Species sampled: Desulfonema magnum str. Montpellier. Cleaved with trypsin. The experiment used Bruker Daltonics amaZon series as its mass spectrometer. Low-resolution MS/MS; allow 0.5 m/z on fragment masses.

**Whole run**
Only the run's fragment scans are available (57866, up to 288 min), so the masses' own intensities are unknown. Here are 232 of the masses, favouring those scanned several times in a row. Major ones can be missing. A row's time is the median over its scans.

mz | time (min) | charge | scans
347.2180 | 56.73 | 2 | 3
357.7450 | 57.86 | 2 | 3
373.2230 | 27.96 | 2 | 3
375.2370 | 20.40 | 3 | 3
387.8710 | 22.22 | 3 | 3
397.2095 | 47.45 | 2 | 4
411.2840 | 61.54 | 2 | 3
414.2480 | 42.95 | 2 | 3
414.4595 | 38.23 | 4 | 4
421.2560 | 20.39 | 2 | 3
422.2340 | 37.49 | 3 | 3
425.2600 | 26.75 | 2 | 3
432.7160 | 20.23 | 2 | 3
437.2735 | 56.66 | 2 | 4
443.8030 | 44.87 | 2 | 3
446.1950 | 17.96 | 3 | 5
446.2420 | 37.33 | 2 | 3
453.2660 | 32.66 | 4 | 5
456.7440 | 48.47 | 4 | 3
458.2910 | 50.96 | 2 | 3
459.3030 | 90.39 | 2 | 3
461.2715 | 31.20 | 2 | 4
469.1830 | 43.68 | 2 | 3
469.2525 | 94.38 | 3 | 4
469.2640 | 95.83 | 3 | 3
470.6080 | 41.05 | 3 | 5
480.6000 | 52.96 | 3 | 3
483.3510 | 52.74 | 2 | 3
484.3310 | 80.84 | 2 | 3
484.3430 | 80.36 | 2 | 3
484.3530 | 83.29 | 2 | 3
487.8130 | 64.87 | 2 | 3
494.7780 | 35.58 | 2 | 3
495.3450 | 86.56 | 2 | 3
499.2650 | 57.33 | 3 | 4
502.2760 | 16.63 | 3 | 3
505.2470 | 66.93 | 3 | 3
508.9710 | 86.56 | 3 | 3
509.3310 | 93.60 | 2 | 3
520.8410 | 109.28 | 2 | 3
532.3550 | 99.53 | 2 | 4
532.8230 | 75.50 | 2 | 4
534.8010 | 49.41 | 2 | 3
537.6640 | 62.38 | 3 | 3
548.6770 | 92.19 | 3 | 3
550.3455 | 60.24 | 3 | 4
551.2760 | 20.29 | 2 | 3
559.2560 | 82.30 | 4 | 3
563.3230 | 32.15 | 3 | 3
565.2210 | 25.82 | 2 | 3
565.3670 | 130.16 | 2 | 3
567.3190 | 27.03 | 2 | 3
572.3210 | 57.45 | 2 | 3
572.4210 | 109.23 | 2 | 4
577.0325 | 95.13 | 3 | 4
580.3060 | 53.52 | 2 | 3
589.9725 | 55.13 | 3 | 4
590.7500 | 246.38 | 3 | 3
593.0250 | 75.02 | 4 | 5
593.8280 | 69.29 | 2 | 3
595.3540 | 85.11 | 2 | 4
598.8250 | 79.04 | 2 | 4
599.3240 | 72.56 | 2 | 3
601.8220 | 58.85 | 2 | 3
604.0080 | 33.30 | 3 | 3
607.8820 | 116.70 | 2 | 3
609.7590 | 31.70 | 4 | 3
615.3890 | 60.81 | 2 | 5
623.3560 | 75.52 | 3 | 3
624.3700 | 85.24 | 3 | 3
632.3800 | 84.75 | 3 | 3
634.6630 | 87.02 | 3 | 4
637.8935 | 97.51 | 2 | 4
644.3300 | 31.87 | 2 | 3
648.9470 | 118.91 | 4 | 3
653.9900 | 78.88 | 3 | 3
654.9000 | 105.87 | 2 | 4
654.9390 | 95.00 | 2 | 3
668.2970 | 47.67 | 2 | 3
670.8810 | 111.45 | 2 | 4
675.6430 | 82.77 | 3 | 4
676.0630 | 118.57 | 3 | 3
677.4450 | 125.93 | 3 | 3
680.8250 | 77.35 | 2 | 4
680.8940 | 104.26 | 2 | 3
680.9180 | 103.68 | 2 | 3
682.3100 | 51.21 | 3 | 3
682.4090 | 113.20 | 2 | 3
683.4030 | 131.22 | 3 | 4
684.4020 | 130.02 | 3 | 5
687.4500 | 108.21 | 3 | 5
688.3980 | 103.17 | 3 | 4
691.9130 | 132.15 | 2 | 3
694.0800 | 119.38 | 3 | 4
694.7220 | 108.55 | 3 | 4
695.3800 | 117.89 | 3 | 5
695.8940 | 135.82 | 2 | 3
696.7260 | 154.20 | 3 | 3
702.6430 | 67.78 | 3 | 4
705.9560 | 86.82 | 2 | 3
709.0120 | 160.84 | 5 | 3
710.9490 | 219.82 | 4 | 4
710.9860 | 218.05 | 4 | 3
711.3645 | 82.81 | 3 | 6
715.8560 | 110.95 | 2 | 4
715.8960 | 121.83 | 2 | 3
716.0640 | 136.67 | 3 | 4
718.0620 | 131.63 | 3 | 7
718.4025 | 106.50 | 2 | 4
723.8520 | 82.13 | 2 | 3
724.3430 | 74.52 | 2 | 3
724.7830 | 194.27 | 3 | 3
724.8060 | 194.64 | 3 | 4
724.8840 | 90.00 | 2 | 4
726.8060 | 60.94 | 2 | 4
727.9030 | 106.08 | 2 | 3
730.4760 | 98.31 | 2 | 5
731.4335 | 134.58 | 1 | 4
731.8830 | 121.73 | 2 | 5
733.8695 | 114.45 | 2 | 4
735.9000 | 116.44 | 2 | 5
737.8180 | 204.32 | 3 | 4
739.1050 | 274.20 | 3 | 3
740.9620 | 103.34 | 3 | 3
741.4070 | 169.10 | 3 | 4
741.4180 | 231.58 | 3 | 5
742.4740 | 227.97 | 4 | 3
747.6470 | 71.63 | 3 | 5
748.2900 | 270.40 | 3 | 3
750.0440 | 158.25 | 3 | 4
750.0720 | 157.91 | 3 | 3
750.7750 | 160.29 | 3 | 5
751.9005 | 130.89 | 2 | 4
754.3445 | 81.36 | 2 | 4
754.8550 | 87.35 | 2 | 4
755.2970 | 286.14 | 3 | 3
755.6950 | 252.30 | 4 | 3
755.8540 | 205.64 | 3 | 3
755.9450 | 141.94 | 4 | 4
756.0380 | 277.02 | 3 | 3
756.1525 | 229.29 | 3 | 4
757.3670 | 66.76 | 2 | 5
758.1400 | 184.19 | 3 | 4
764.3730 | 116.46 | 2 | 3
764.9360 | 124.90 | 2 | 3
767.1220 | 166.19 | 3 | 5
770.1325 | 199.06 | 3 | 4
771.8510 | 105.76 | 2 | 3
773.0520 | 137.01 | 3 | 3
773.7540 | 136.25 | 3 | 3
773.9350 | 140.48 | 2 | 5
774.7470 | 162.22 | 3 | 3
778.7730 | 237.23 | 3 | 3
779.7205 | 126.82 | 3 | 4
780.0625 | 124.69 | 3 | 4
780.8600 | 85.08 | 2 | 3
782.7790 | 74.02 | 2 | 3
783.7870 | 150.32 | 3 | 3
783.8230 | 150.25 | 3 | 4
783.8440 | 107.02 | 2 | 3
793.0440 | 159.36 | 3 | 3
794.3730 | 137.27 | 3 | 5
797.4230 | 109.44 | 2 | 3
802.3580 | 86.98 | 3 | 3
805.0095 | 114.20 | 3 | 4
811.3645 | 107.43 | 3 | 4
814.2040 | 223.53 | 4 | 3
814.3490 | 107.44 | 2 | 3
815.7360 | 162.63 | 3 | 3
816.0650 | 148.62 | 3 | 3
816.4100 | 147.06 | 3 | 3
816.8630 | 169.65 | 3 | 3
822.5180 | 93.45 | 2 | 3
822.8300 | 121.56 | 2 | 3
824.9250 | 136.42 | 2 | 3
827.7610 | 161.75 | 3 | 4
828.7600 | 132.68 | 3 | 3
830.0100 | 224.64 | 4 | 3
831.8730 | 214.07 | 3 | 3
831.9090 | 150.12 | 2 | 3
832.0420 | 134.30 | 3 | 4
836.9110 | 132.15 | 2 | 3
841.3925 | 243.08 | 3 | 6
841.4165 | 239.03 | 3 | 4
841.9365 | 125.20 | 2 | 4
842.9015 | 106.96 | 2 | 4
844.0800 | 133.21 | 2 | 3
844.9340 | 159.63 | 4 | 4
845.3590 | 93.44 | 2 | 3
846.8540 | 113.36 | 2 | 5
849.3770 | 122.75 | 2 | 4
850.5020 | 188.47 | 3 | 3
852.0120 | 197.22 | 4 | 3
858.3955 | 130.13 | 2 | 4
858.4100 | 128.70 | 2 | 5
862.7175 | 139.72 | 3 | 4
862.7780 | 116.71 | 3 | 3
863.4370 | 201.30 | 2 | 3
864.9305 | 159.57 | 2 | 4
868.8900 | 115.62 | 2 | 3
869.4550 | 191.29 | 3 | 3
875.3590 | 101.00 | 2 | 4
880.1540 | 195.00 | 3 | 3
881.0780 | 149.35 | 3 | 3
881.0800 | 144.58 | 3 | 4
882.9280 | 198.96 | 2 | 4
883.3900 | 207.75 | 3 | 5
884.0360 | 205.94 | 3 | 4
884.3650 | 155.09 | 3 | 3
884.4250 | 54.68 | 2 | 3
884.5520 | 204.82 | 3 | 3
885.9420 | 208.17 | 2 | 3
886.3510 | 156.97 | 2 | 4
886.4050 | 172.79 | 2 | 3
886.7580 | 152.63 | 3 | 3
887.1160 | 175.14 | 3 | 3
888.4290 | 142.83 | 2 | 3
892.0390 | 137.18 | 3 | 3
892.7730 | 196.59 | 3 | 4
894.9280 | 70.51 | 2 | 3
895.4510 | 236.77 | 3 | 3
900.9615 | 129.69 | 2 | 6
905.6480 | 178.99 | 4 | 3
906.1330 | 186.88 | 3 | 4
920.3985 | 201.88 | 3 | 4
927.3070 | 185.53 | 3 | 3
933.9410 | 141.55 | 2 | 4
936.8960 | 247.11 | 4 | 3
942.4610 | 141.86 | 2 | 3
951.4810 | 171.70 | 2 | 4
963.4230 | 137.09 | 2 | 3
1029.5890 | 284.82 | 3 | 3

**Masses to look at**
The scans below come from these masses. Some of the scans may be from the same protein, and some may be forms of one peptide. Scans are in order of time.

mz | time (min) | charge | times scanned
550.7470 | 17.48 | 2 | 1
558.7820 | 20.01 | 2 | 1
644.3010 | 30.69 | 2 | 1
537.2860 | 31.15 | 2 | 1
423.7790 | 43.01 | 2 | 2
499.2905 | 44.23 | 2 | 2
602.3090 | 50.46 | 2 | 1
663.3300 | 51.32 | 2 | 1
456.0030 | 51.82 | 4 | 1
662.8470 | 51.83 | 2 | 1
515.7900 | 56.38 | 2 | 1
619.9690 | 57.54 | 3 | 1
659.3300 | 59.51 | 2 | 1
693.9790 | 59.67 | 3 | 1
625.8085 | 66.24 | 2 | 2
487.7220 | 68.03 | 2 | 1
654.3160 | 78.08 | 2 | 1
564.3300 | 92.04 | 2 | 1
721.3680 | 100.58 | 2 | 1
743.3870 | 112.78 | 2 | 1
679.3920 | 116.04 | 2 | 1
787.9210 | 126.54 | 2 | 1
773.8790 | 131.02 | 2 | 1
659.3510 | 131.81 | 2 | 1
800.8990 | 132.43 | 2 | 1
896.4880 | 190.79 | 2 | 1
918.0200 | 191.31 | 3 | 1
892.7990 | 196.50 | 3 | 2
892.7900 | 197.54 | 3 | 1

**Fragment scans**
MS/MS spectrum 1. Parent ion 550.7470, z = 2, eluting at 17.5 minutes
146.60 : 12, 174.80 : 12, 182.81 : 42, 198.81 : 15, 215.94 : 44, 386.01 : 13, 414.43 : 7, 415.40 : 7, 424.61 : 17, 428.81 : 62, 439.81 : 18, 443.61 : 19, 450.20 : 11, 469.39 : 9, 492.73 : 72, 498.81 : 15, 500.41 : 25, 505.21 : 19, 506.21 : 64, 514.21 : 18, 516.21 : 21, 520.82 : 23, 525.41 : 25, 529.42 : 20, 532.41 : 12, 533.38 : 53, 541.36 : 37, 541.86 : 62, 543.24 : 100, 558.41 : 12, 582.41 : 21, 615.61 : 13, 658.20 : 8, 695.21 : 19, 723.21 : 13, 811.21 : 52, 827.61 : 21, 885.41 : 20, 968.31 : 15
Putative peptide: TNNIDHC(+57.02)AR
Posterior probability: 90%
Identified fragments:
  215.94 b2
  500.41 y8^2
  541.86 prec-18^2
  543.24 y4
  558.41 b5
  658.20 y5
  695.21 b6
  885.41 y7

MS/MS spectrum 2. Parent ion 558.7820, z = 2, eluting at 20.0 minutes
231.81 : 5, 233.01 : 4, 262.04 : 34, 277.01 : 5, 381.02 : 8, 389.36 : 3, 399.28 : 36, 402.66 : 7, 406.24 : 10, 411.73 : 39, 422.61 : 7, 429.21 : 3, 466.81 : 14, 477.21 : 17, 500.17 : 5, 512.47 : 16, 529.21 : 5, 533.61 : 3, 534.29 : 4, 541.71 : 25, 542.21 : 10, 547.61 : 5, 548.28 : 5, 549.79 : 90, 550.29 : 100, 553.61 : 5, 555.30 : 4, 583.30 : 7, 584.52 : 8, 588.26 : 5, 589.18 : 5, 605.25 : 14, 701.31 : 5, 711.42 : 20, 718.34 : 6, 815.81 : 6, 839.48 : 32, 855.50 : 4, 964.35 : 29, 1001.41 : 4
Putative peptide: YNQQAIHSR
Posterior probability: 99%
Identified fragments:
  262.04 y2
  399.28 y3
  406.24 b3
  477.21 y8^2
  512.47 y4
  534.29 b4
  549.79 prec-18^2
  583.30 y5
  588.26 b5-17
  605.25 b5
  701.31 b6-17
  711.42 y6
  718.34 b6
  839.48 y7
  855.50 b7

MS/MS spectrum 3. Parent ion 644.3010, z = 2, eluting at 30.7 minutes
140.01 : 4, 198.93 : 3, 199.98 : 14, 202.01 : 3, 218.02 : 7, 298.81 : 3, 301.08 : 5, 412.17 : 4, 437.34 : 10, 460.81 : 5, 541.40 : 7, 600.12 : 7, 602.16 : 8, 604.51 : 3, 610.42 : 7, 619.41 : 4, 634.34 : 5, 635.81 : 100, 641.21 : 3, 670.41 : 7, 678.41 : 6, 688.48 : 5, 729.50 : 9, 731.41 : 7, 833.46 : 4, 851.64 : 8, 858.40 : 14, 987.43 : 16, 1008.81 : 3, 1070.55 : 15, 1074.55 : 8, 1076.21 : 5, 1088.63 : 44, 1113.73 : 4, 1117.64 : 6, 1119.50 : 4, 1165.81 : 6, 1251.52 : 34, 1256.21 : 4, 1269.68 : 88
Putative peptide: AKTEEEYYVR
Posterior probability: 99%
Identified fragments:
  199.98 b2
  301.08 b3
  412.17 b4-18
  437.34 y3
  541.40 b5-18
  670.41 b6-18
  688.48 b6
  729.50 y5
  833.46 b7-18
  858.40 y6
  987.43 y7
  1070.55 y8-18
  1088.63 y8
  1113.73 b9

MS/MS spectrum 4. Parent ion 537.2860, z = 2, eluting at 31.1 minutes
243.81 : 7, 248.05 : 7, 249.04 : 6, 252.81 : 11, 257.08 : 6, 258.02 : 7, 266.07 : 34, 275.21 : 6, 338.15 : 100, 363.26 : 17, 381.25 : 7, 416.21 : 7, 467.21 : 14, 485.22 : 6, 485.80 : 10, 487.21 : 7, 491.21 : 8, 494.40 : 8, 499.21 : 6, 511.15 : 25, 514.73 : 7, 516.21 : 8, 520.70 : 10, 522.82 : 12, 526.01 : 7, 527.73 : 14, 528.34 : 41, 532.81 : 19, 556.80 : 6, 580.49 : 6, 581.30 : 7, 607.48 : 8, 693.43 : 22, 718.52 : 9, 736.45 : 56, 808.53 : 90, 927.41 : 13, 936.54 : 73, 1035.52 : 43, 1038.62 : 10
Putative peptide: HKDILEYR
Posterior probability: 99%
Identified fragments:
  248.05 b2-18
  266.07 b2
  338.15 y2
  363.26 b3-18
  381.25 b3
  467.21 y3
  494.40 b4
  528.34 prec-18^2
  580.49 y4
  607.48 b5
  693.43 y5
  718.52 b6-18
  736.45 b6
  808.53 y6
  936.54 y7

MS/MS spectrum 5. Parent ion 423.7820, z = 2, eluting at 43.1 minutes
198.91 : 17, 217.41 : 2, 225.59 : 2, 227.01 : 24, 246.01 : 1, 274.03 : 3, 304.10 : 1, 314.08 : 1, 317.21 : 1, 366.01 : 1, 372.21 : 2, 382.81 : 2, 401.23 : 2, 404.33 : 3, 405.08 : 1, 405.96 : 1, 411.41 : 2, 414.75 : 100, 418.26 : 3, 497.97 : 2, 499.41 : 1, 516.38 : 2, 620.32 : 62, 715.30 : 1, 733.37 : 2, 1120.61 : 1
Putative peptide: unknown

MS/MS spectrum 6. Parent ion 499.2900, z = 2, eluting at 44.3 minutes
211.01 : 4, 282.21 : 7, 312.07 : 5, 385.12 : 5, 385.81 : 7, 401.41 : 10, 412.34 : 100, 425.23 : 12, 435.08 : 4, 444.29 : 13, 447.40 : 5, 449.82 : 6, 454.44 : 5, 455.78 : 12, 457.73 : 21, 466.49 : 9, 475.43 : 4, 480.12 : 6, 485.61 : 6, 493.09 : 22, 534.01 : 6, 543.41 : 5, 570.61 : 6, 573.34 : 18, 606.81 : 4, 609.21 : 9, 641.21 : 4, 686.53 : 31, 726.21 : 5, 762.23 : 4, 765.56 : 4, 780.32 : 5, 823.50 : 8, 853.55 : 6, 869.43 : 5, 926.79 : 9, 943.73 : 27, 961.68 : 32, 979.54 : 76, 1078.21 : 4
Putative peptide: SSHLELLAK
Posterior probability: 98%
Identified fragments:
  312.07 b3
  412.34 y7^2
  425.23 b4
  444.29 y4
  455.78 y8^2
  573.34 y5
  686.53 y6
  780.32 b7
  823.50 y7

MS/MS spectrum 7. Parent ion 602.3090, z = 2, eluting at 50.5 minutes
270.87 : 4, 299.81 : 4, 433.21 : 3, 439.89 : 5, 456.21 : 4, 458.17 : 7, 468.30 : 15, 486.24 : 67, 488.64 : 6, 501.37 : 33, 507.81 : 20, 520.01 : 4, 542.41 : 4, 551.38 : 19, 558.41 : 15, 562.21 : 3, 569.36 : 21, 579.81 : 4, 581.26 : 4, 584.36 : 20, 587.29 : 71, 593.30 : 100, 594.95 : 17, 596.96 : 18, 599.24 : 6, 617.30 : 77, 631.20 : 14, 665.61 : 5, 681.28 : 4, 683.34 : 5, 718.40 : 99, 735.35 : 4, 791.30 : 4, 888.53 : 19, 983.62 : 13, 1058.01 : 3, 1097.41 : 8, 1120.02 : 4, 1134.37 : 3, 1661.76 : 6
Putative peptide: SDLGLTPSNDGK
Posterior probability: 99%
Identified fragments:
  433.21 y4
  458.17 a5
  468.30 b5-18
  486.24 b5
  501.37 y10^2
  569.36 b6-18
  587.29 b6
  593.30 prec-18^2
  599.24 y6-18
  617.30 y6
  718.40 y7
  888.53 y9
  983.62 y10-18

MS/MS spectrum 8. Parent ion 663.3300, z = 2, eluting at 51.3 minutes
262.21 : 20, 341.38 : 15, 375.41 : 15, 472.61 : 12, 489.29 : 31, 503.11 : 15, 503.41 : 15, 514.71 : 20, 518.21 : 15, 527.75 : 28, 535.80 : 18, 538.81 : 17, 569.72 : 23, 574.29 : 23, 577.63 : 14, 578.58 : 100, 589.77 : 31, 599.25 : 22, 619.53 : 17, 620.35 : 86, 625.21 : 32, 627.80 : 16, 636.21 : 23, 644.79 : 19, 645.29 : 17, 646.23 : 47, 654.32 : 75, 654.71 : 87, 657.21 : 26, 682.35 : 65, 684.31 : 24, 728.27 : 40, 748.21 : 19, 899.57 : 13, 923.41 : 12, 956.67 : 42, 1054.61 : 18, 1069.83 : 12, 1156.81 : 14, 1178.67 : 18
Putative peptide: APSIGGHMAQLDK with an M+1 precursor
Posterior probability: 99%
Identified fragments:
  262.21 y2
  341.38 a4
  375.41 y3
  503.11 y4
  574.29 y5
  589.77 b12^2
  620.35 b7
  654.32 prec-18^2
  654.71 prec-17^2
  899.57 y8
  956.67 y9
  1069.83 y10
  1156.81 y11
  1178.67 b12

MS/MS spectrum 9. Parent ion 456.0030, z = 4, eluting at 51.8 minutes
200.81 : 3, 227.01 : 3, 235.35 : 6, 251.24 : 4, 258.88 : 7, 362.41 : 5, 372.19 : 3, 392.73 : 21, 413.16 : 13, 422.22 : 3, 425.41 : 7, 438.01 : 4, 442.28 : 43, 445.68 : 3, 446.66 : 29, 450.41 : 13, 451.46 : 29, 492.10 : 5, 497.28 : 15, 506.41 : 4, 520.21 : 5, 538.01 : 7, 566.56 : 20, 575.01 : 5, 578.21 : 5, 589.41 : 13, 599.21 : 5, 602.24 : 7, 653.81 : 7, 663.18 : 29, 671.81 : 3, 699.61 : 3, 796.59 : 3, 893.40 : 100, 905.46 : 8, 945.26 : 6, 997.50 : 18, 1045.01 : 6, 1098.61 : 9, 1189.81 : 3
Putative peptide: TKAPVPETNVINERPR
Posterior probability: 90%
Identified fragments:
  362.41 b7^2
  392.73 y6^2
  413.16 b8^2
  442.28 y11^3 or y7^2
  451.46 prec-18^4
  497.28 b5
  653.81 y11-18^2
  663.18 y11^2
  796.59 y14^2
  997.50 y8
  1098.61 y9

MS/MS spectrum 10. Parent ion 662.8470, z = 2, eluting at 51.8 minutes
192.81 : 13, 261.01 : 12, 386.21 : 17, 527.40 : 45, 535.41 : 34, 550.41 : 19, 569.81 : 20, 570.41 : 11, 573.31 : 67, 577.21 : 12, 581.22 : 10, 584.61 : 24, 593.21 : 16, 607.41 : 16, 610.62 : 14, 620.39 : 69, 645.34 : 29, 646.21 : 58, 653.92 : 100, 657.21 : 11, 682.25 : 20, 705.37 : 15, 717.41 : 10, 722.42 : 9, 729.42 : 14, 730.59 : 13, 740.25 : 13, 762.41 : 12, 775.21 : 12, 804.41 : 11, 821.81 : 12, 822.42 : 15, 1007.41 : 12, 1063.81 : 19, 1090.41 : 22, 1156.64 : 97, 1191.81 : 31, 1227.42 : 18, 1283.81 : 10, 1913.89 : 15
Putative peptide: APSIGGHMAQLDK
Posterior probability: 55%
Identified fragments:
  535.41 y10^2
  569.81 y11-18^2
  620.39 b7
  653.92 prec-18^2
  705.37 y6
  804.41 b9-18
  822.42 b9
  1156.64 y11

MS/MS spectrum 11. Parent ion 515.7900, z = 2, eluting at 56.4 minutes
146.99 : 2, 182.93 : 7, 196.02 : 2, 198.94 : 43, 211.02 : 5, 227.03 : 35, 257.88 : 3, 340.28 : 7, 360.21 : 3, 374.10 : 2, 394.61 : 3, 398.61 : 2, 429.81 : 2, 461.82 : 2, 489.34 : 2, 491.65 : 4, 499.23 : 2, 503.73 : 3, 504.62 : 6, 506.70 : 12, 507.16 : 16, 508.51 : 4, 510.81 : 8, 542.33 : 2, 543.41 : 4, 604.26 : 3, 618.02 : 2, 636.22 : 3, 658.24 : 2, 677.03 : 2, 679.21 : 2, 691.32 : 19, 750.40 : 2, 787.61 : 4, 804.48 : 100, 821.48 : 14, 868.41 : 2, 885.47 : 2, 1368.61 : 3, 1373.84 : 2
Putative peptide: IILSDENVK
Posterior probability: 99%
Identified fragments:
  146.99 y1
  227.03 b2
  340.28 b3
  360.21 y3
  489.34 y4
  506.70 prec-18^2
  542.33 b5
  604.26 y5
  691.32 y6
  804.48 y7

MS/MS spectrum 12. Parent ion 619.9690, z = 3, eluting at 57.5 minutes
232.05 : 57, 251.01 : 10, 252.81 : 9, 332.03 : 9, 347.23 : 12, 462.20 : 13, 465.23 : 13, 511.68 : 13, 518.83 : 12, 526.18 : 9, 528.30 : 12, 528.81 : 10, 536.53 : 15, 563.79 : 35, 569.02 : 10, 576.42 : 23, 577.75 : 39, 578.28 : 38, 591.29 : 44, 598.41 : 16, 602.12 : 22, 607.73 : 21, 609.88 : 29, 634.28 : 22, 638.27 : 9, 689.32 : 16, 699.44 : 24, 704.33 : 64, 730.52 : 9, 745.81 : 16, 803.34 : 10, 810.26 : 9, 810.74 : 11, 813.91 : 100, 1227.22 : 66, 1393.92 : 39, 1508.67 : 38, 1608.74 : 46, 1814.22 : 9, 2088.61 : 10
Putative peptide: YSVDHKPEVVIEDDGR
Posterior probability: 99%
Identified fragments:
  232.05 y2
  251.01 b2
  332.03 b3-18
  347.23 y3
  462.20 y4
  465.23 b4
  528.30 b9^2
  569.02 b10-18^2
  577.75 b10^2
  591.29 y5
  602.12 b5
  634.28 b11^2
  704.33 y6
  730.52 b6
  745.81 y13-18^2
  803.34 y7
  810.26 b7-17
  813.91 b14^2
  1393.92 y12
  1508.67 y13
  1608.74 b14-18

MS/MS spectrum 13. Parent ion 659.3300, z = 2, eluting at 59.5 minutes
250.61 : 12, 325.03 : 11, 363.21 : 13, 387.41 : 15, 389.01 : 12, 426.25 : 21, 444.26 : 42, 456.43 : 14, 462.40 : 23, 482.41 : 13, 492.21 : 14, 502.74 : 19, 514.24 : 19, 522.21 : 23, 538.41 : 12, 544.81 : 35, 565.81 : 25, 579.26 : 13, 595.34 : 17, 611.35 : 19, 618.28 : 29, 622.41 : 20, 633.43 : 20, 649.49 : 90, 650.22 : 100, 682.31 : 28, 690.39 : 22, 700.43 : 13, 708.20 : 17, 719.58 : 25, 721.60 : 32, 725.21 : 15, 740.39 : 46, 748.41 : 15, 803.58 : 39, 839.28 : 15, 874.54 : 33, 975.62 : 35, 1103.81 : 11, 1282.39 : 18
Putative peptide: NDLTANAGVTDVK
Posterior probability: 99%
Identified fragments:
  325.03 b3-18
  426.25 b4-18
  444.26 b4
  462.40 y4
  544.81 y11^2
  611.35 b6-18
  618.28 y6
  650.22 prec-18^2
  682.31 b7-18
  700.43 b7
  740.39 b8-17
  803.58 y8
  874.54 y9
  975.62 y10

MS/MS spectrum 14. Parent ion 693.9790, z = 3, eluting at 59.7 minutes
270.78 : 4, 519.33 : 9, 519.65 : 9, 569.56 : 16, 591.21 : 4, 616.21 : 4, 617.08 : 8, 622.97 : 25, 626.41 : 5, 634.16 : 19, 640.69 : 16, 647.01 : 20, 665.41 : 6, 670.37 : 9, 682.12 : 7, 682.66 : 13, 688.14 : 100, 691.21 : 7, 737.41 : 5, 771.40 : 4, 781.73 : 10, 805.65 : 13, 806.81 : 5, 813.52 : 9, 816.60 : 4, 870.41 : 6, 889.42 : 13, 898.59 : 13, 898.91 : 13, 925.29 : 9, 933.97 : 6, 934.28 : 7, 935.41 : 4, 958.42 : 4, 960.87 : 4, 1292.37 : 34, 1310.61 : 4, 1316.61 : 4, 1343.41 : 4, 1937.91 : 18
Putative peptide: AAAAGEHYEHTEMYPGFAK
Posterior probability: 99%
Identified fragments:
  519.33 y5
  519.65 b10^2
  569.56 b11^2
  622.97 y16^3
  634.16 b12^2
  647.01 y17^3 or y11-17^2
  665.41 y6-17
  670.37 y18^3
  682.66 y6
  688.14 prec-18^3
  771.40 b8
  781.73 b14^2
  805.65 y13^2
  813.52 y7
  889.42 y15-18^2
  898.59 y15^2
  934.28 y16^2
  958.42 b18-18^2
  1937.91 y17

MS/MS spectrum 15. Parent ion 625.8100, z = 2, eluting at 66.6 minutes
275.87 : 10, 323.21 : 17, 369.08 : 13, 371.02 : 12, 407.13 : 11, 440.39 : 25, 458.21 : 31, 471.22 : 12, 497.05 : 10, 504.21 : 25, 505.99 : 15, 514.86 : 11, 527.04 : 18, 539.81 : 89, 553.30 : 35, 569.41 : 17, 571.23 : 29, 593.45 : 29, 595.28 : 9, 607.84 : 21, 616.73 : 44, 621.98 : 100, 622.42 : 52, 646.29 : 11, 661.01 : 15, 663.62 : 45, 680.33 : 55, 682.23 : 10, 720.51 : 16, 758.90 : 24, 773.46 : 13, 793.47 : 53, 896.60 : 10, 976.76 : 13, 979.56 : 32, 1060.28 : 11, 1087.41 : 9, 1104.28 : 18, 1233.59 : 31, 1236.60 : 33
Putative peptide: ATVGEISDAMEK
Posterior probability: 99%
Identified fragments:
  407.13 y3
  440.39 b5-18
  458.21 b5
  539.81 y10^2
  553.30 b6-18
  571.23 b6
  593.45 y5
  616.73 prec-18^2
  680.33 y6
  773.46 b8
  793.47 y7
  979.56 y9
  1104.28 b11

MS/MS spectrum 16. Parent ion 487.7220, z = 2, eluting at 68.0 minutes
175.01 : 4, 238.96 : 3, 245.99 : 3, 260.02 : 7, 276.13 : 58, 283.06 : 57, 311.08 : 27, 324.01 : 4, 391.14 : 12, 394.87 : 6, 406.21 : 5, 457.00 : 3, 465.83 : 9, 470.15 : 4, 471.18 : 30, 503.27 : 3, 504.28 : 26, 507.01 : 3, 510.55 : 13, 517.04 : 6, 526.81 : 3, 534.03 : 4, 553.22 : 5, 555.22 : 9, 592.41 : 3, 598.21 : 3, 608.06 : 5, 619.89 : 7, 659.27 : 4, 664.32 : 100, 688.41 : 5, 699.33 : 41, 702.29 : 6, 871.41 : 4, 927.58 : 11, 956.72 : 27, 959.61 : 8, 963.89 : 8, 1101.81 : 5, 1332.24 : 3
Putative peptide: YFC(+57.02)LDTR
Posterior probability: 99%
Identified fragments:
  175.01 y1
  276.13 y2
  283.06 a2
  311.08 b2
  391.14 y3
  406.21 y6^2
  471.18 b3
  504.28 y4
  664.32 y5
  699.33 b5

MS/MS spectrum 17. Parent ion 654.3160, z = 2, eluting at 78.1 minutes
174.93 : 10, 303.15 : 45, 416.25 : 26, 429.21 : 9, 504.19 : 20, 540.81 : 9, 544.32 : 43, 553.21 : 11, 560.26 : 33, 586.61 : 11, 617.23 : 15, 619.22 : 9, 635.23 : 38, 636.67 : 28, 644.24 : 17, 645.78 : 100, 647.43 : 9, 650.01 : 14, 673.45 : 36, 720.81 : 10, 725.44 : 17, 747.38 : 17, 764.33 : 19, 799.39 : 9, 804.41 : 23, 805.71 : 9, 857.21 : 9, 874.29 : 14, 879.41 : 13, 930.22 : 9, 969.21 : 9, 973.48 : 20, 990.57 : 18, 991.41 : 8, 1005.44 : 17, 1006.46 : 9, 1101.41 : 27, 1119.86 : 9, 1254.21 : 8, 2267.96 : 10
Putative peptide: TSEWMEQIQR
Posterior probability: 99%
Identified fragments:
  174.93 y1
  303.15 y2
  416.25 y3
  504.19 b4
  544.32 y4
  560.26 y8^2
  617.23 b5-18
  635.23 b5
  645.78 prec-18^2
  673.45 y5
  764.33 b6
  804.41 y6
  874.29 b7-18
  973.48 y7-17
  990.57 y7
  991.41 y7+i
  1005.44 b8
  1006.46 b8+i

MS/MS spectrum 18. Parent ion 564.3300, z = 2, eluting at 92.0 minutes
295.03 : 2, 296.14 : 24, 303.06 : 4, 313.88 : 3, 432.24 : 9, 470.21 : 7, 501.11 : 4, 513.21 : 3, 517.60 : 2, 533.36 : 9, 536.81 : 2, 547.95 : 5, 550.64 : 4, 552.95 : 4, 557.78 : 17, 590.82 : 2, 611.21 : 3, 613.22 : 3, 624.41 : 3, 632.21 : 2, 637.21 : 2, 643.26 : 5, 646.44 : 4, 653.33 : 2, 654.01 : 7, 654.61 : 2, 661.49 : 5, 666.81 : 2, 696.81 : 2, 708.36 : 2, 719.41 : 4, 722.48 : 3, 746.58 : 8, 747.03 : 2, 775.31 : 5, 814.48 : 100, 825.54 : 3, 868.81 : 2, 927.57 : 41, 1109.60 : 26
Putative peptide: ISIPALTEQR
Posterior probability: 99%
Identified fragments:
  296.14 b3-18
  432.24 y3
  533.36 y4
  646.44 y5
  814.48 y7
  825.54 b8
  927.57 y8

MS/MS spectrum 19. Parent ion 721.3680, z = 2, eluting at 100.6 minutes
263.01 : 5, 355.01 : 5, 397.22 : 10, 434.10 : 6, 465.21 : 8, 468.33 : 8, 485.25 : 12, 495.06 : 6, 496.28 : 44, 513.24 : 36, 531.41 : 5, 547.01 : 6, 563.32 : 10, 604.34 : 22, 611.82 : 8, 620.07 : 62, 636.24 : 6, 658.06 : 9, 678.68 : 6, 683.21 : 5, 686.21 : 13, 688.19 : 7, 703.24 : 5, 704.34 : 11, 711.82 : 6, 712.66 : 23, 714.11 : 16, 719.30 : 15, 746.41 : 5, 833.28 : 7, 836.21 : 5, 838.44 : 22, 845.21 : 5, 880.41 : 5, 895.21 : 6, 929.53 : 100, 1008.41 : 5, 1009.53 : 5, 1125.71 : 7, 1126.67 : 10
Putative peptide: SDNPVPIDGLC(+57.02)VR
Posterior probability: 99%
Identified fragments:
  397.22 b4-17
  434.10 y3
  465.21 y8^2
  485.25 a5
  496.28 b5-17
  513.24 b5
  563.32 y10^2
  604.34 y5
  620.07 y11^2
  712.66 prec-18^2
  719.30 y6
  838.44 b8
  929.53 y8
  1008.41 b10
  1125.71 y10

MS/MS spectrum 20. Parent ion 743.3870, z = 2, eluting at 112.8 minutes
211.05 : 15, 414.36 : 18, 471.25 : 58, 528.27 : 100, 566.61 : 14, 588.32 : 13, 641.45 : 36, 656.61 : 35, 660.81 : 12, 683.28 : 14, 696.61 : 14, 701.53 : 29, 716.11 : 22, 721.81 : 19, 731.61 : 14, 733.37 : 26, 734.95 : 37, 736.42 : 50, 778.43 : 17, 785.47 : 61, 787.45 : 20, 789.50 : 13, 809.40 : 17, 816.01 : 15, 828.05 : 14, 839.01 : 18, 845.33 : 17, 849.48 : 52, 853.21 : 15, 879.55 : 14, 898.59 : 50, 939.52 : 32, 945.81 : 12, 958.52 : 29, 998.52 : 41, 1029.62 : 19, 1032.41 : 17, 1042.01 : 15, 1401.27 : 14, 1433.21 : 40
Putative peptide: YGGFYLGSIGGPAAR
Posterior probability: 90%
Identified fragments:
  414.36 y4
  471.25 y5
  528.27 y6
  588.32 b5
  641.45 y7
  683.28 b6-18
  701.53 b6
  785.47 y9
  845.33 b8
  898.59 y10
  958.52 b9

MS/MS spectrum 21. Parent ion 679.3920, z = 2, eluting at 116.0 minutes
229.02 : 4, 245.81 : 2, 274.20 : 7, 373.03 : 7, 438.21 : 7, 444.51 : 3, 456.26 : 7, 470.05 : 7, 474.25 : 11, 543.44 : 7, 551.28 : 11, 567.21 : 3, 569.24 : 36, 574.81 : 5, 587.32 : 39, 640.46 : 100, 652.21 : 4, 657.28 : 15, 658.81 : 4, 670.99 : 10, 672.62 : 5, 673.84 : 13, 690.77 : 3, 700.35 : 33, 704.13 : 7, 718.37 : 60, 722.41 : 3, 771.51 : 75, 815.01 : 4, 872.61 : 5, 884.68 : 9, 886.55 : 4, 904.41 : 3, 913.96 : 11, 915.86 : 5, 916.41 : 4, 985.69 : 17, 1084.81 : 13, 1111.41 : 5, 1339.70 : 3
Putative peptide: SGEVTLMPVGIVR
Posterior probability: 99%
Identified fragments:
  444.51 y4
  456.26 b5-18
  474.25 b5
  543.44 y5
  587.32 b6
  640.46 y6
  700.35 b7-18
  718.37 b7
  771.51 y7
  884.68 y8
  886.55 a9
  985.69 y9
  1084.81 y10

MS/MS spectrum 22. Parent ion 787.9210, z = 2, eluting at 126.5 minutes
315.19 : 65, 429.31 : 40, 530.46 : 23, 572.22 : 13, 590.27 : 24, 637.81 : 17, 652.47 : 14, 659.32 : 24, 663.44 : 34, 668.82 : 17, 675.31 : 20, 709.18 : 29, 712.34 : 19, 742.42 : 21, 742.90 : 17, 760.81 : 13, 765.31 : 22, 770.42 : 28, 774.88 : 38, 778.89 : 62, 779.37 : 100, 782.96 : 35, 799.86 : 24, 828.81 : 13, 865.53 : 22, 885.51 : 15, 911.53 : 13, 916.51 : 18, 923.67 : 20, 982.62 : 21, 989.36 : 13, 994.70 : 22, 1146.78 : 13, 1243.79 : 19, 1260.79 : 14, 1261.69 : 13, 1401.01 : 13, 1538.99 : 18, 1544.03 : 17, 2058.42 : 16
Putative peptide: DGIFLEQLETNPAK
Posterior probability: 90%
Identified fragments:
  315.19 y3
  429.31 y4
  530.46 y5
  572.22 y10^2
  659.32 y6
  675.31 b6
  779.37 prec-18^2
  916.51 b8
  1260.79 b11
  1261.69 b11+i

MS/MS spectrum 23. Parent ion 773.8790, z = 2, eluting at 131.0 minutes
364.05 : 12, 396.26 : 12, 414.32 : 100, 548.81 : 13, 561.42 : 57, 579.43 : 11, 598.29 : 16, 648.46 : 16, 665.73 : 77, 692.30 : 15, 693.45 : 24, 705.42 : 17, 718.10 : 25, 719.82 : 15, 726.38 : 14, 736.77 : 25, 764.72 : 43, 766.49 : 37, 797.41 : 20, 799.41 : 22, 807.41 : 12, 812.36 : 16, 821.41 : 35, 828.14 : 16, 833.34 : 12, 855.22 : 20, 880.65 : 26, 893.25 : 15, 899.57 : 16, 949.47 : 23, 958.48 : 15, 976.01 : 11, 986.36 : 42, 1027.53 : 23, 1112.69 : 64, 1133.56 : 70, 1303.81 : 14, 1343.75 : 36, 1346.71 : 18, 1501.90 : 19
Putative peptide: SEFAYQEMFPLGK
Posterior probability: 99%
Identified fragments:
  364.05 b3
  396.26 y4-18
  414.32 y4
  561.42 y5
  598.29 b5
  665.73 y11^2
  692.30 y6
  726.38 b6
  764.72 prec-18^2
  821.41 y7
  855.22 b7
  949.47 y8
  958.48 a8
  986.36 b8
  1112.69 y9
  1133.56 b9
  1343.75 b11

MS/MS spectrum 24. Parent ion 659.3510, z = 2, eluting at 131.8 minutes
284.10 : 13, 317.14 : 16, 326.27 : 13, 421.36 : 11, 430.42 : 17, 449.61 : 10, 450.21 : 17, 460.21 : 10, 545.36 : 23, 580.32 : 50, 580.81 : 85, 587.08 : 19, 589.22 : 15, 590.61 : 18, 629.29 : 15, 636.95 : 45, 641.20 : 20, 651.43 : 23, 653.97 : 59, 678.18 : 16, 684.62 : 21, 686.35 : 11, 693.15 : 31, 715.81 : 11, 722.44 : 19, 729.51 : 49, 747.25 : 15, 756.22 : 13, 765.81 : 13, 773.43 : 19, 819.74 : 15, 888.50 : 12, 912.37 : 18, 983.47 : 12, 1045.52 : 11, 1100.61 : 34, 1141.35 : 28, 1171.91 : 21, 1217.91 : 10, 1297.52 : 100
Putative peptide: ASWDEALDLVAK
Posterior probability: 99%
Identified fragments:
  317.14 a3 or y3
  430.42 y4
  460.21 b4
  545.36 y5
  580.32 y10^2
  589.22 b5
  729.51 y7
  773.43 b7
  888.50 b8
  983.47 b9-18
  1100.61 b10

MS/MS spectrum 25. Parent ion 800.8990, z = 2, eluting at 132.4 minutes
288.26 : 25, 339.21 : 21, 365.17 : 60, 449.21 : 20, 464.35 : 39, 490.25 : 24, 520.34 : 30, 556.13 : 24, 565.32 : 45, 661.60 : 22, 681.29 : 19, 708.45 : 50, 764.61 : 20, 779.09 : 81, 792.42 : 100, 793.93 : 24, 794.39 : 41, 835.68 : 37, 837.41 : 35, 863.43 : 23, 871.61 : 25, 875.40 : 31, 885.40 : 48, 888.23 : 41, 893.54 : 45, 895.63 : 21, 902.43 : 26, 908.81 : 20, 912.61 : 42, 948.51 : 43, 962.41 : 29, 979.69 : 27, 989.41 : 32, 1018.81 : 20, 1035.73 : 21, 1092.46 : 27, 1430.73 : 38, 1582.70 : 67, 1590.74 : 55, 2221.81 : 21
Putative peptide: LGYSVMSNLATVMSK
Posterior probability: 90%
Identified fragments:
  365.17 y3
  464.35 y4
  520.34 b5
  565.32 y5
  863.43 y8
  948.51 b9-17
  1430.73 y13

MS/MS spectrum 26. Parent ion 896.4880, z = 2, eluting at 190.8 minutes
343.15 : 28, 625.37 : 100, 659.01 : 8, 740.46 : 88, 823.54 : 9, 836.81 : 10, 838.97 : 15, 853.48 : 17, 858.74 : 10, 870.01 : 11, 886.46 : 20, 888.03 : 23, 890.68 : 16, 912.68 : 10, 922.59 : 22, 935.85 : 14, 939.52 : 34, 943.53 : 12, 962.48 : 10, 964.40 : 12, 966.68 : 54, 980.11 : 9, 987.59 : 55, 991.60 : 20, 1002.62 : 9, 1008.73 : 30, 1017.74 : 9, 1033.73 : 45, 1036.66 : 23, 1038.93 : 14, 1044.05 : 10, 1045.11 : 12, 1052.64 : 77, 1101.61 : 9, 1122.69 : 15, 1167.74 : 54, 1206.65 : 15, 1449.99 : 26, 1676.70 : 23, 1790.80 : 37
Putative peptide: DGVTILNLLLDPGQPAR
Posterior probability: 90%
Identified fragments:
  343.15 y3
  625.37 y6
  740.46 y7
  838.97 y16^2
  853.48 y8
  922.59 b9-17
  939.52 b9
  966.68 y9
  1052.64 b10
  1167.74 b11
  1449.99 b14
  1676.70 y16

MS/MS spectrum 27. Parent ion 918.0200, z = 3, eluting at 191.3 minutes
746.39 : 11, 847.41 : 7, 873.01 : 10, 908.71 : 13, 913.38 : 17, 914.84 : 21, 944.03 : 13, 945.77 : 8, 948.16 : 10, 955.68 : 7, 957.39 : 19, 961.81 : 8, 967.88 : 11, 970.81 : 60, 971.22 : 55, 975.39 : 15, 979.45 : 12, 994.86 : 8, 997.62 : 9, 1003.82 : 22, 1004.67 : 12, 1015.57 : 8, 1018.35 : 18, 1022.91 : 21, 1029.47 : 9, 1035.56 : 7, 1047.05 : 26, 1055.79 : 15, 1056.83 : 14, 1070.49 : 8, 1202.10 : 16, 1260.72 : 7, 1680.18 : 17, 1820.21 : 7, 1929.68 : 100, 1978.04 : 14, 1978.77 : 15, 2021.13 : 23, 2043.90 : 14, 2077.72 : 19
Putative peptide: unassigned

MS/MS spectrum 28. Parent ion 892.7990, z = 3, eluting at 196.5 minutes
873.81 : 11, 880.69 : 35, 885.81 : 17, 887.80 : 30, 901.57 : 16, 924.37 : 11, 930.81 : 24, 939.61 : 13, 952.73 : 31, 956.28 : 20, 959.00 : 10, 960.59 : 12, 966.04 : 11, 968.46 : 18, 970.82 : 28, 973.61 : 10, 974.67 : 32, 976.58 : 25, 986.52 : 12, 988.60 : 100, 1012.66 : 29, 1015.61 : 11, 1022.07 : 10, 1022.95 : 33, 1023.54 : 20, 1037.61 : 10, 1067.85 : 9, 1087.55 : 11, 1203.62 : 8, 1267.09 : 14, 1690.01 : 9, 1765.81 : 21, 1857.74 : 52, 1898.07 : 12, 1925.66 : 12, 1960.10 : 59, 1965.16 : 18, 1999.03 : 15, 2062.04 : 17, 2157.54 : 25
Putative peptide: FLEGGEVEITGAFPAGIIGTTLENLK
Posterior probability: 60%
Identified fragments:
  901.57 b18^2
  974.67 b9
  988.60 y9
  1022.07 b21-18^2
  1022.95 y20^2
  1087.55 b22^2 or y21^2
  1203.62 b12
  1960.10 b20

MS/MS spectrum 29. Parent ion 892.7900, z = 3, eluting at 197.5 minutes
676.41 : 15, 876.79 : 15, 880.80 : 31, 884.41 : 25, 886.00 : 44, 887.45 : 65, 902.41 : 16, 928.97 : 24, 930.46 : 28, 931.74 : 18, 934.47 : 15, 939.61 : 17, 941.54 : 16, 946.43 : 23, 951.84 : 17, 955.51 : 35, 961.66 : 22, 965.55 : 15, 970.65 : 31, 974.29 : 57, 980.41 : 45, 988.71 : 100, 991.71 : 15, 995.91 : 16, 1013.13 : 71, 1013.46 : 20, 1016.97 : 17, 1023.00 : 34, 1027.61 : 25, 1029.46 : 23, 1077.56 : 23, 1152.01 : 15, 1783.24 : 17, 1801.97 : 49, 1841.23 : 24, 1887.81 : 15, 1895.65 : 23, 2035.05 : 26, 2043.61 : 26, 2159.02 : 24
Putative peptide: FLEGGEVEITGAFPAGIIGTTLENLK
Posterior probability: 60%
Identified fragments:
  930.46 b19^2
  946.43 a9
  970.65 y9-18
  974.29 b9
  980.41 b20^2
  988.71 y9
  1023.00 y20^2
  1152.01 b23^2
  1801.97 b18

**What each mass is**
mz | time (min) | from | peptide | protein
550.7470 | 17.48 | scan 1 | TNNIDHC(+57.02)AR | Formate dehydrogenase domain-containing protein (A0A975BL60)
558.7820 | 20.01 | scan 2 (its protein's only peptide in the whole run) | YNQQAIHSR | Tetratricopeptide repeat-containing protein (A0A975BTA0) (rests on one peptide)
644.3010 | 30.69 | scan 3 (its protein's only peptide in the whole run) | AKTEEEYYVR | DUF1566 (A0A975BEP1) (rests on one peptide)
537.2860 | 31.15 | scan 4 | HKDILEYR | sucC2
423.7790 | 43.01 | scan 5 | not assigned | -
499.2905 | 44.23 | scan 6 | SSHLELLAK | fumA
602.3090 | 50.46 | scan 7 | SDLGLTPSNDGK | frr
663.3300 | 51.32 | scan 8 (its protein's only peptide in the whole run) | APSIGGHMAQLDK with an M+1 precursor | Heterodisulfide reductase subunit A (A0A975BSR4) (rests on one peptide)
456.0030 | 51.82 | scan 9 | TKAPVPETNVINERPR | 4Fe-4S dicluster domain-containing protein (A0A975BWC6)
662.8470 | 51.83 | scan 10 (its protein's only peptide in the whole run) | APSIGGHMAQLDK (uncertain) | Heterodisulfide reductase subunit A (A0A975BSR4), if the peptide is right (rests on one peptide)
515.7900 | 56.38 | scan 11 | IILSDENVK | sucC2
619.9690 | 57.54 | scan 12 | YSVDHKPEVVIEDDGR | 4Fe-4S dicluster domain-containing protein (A0A975BWC6)
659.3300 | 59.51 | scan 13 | NDLTANAGVTDVK | 4-hydroxybutyryl-CoA dehydratase (A0A975GQ26)
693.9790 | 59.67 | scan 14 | AAAAGEHYEHTEMYPGFAK | rbr2
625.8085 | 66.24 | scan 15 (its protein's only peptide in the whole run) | ATVGEISDAMEK | sbm (rests on one peptide)
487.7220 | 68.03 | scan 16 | YFC(+57.02)LDTR | fumA
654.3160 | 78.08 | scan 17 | TSEWMEQIQR | Methyltransferase, TsaA-like (A0A975BWT1)
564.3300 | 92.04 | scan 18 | ISIPALTEQR | frr
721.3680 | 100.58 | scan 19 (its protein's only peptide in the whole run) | SDNPVPIDGLC(+57.02)VR | asd (rests on one peptide)
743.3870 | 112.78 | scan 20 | YGGFYLGSIGGPAAR | fumA
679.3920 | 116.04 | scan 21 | SGEVTLMPVGIVR | Methyltransferase, TsaA-like (A0A975BWT1)
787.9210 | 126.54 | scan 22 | DGIFLEQLETNPAK | fumA
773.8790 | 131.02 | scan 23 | SEFAYQEMFPLGK | fumA
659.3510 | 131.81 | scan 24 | ASWDEALDLVAK | Formate dehydrogenase domain-containing protein (A0A975BL60)
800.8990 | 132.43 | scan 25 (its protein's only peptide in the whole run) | LGYSVMSNLATVMSK | Cyclic nucleotide-binding domain-containing protein (A0A975BM04) (rests on one peptide)
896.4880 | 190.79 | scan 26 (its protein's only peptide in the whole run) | DGVTILNLLLDPGQPAR | Zinc ribbon domain-containing protein (A0A975BGP6) (rests on one peptide)
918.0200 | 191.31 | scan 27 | not assigned | -
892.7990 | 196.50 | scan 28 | FLEGGEVEITGAFPAGIIGTTLENLK (uncertain) | rbr2, if the peptide is right
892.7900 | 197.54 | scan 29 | FLEGGEVEITGAFPAGIIGTTLENLK (uncertain) | rbr2, if the peptide is right

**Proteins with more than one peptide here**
- Scans 1 and 24: 2 peptides of Formate dehydrogenase domain-containing protein (dnm_034440, A0A975BL60). These scans cover residues 317-328 and 368-376 of its 377 residues.
- Scans 4 and 11: 2 peptides of Succinate--CoA ligase [ADP-forming] subunit beta (sucC2, A0A975GQF9). These scans cover residues 226-233 and 304-312 of its 386 residues.
- Scans 6, 16, 20, 22 and 23: 5 peptides of Fumarate hydratase class I (fumA, A0A975BU05). These scans cover residues 2-14, 62-70, 291-297, 329-342 and 473-487 of its 535 residues.
- Scans 7 and 18: 2 peptides of Ribosome-recycling factor (frr, A0A975BPT4). These scans cover residues 85-96 and 100-109 of its 185 residues.
- Scans 9 and 12: 2 peptides of 4Fe-4S dicluster domain-containing protein (dnm_090980, A0A975BWC6). These scans cover residues 839-854 and 1211-1226 of its 1413 residues.
- Scans 17 and 21: 2 peptides of Methyltransferase, TsaA-like (dnm_086750, A0A975BWT1). These scans cover residues 8-20 and 167-176 of its 179 residues.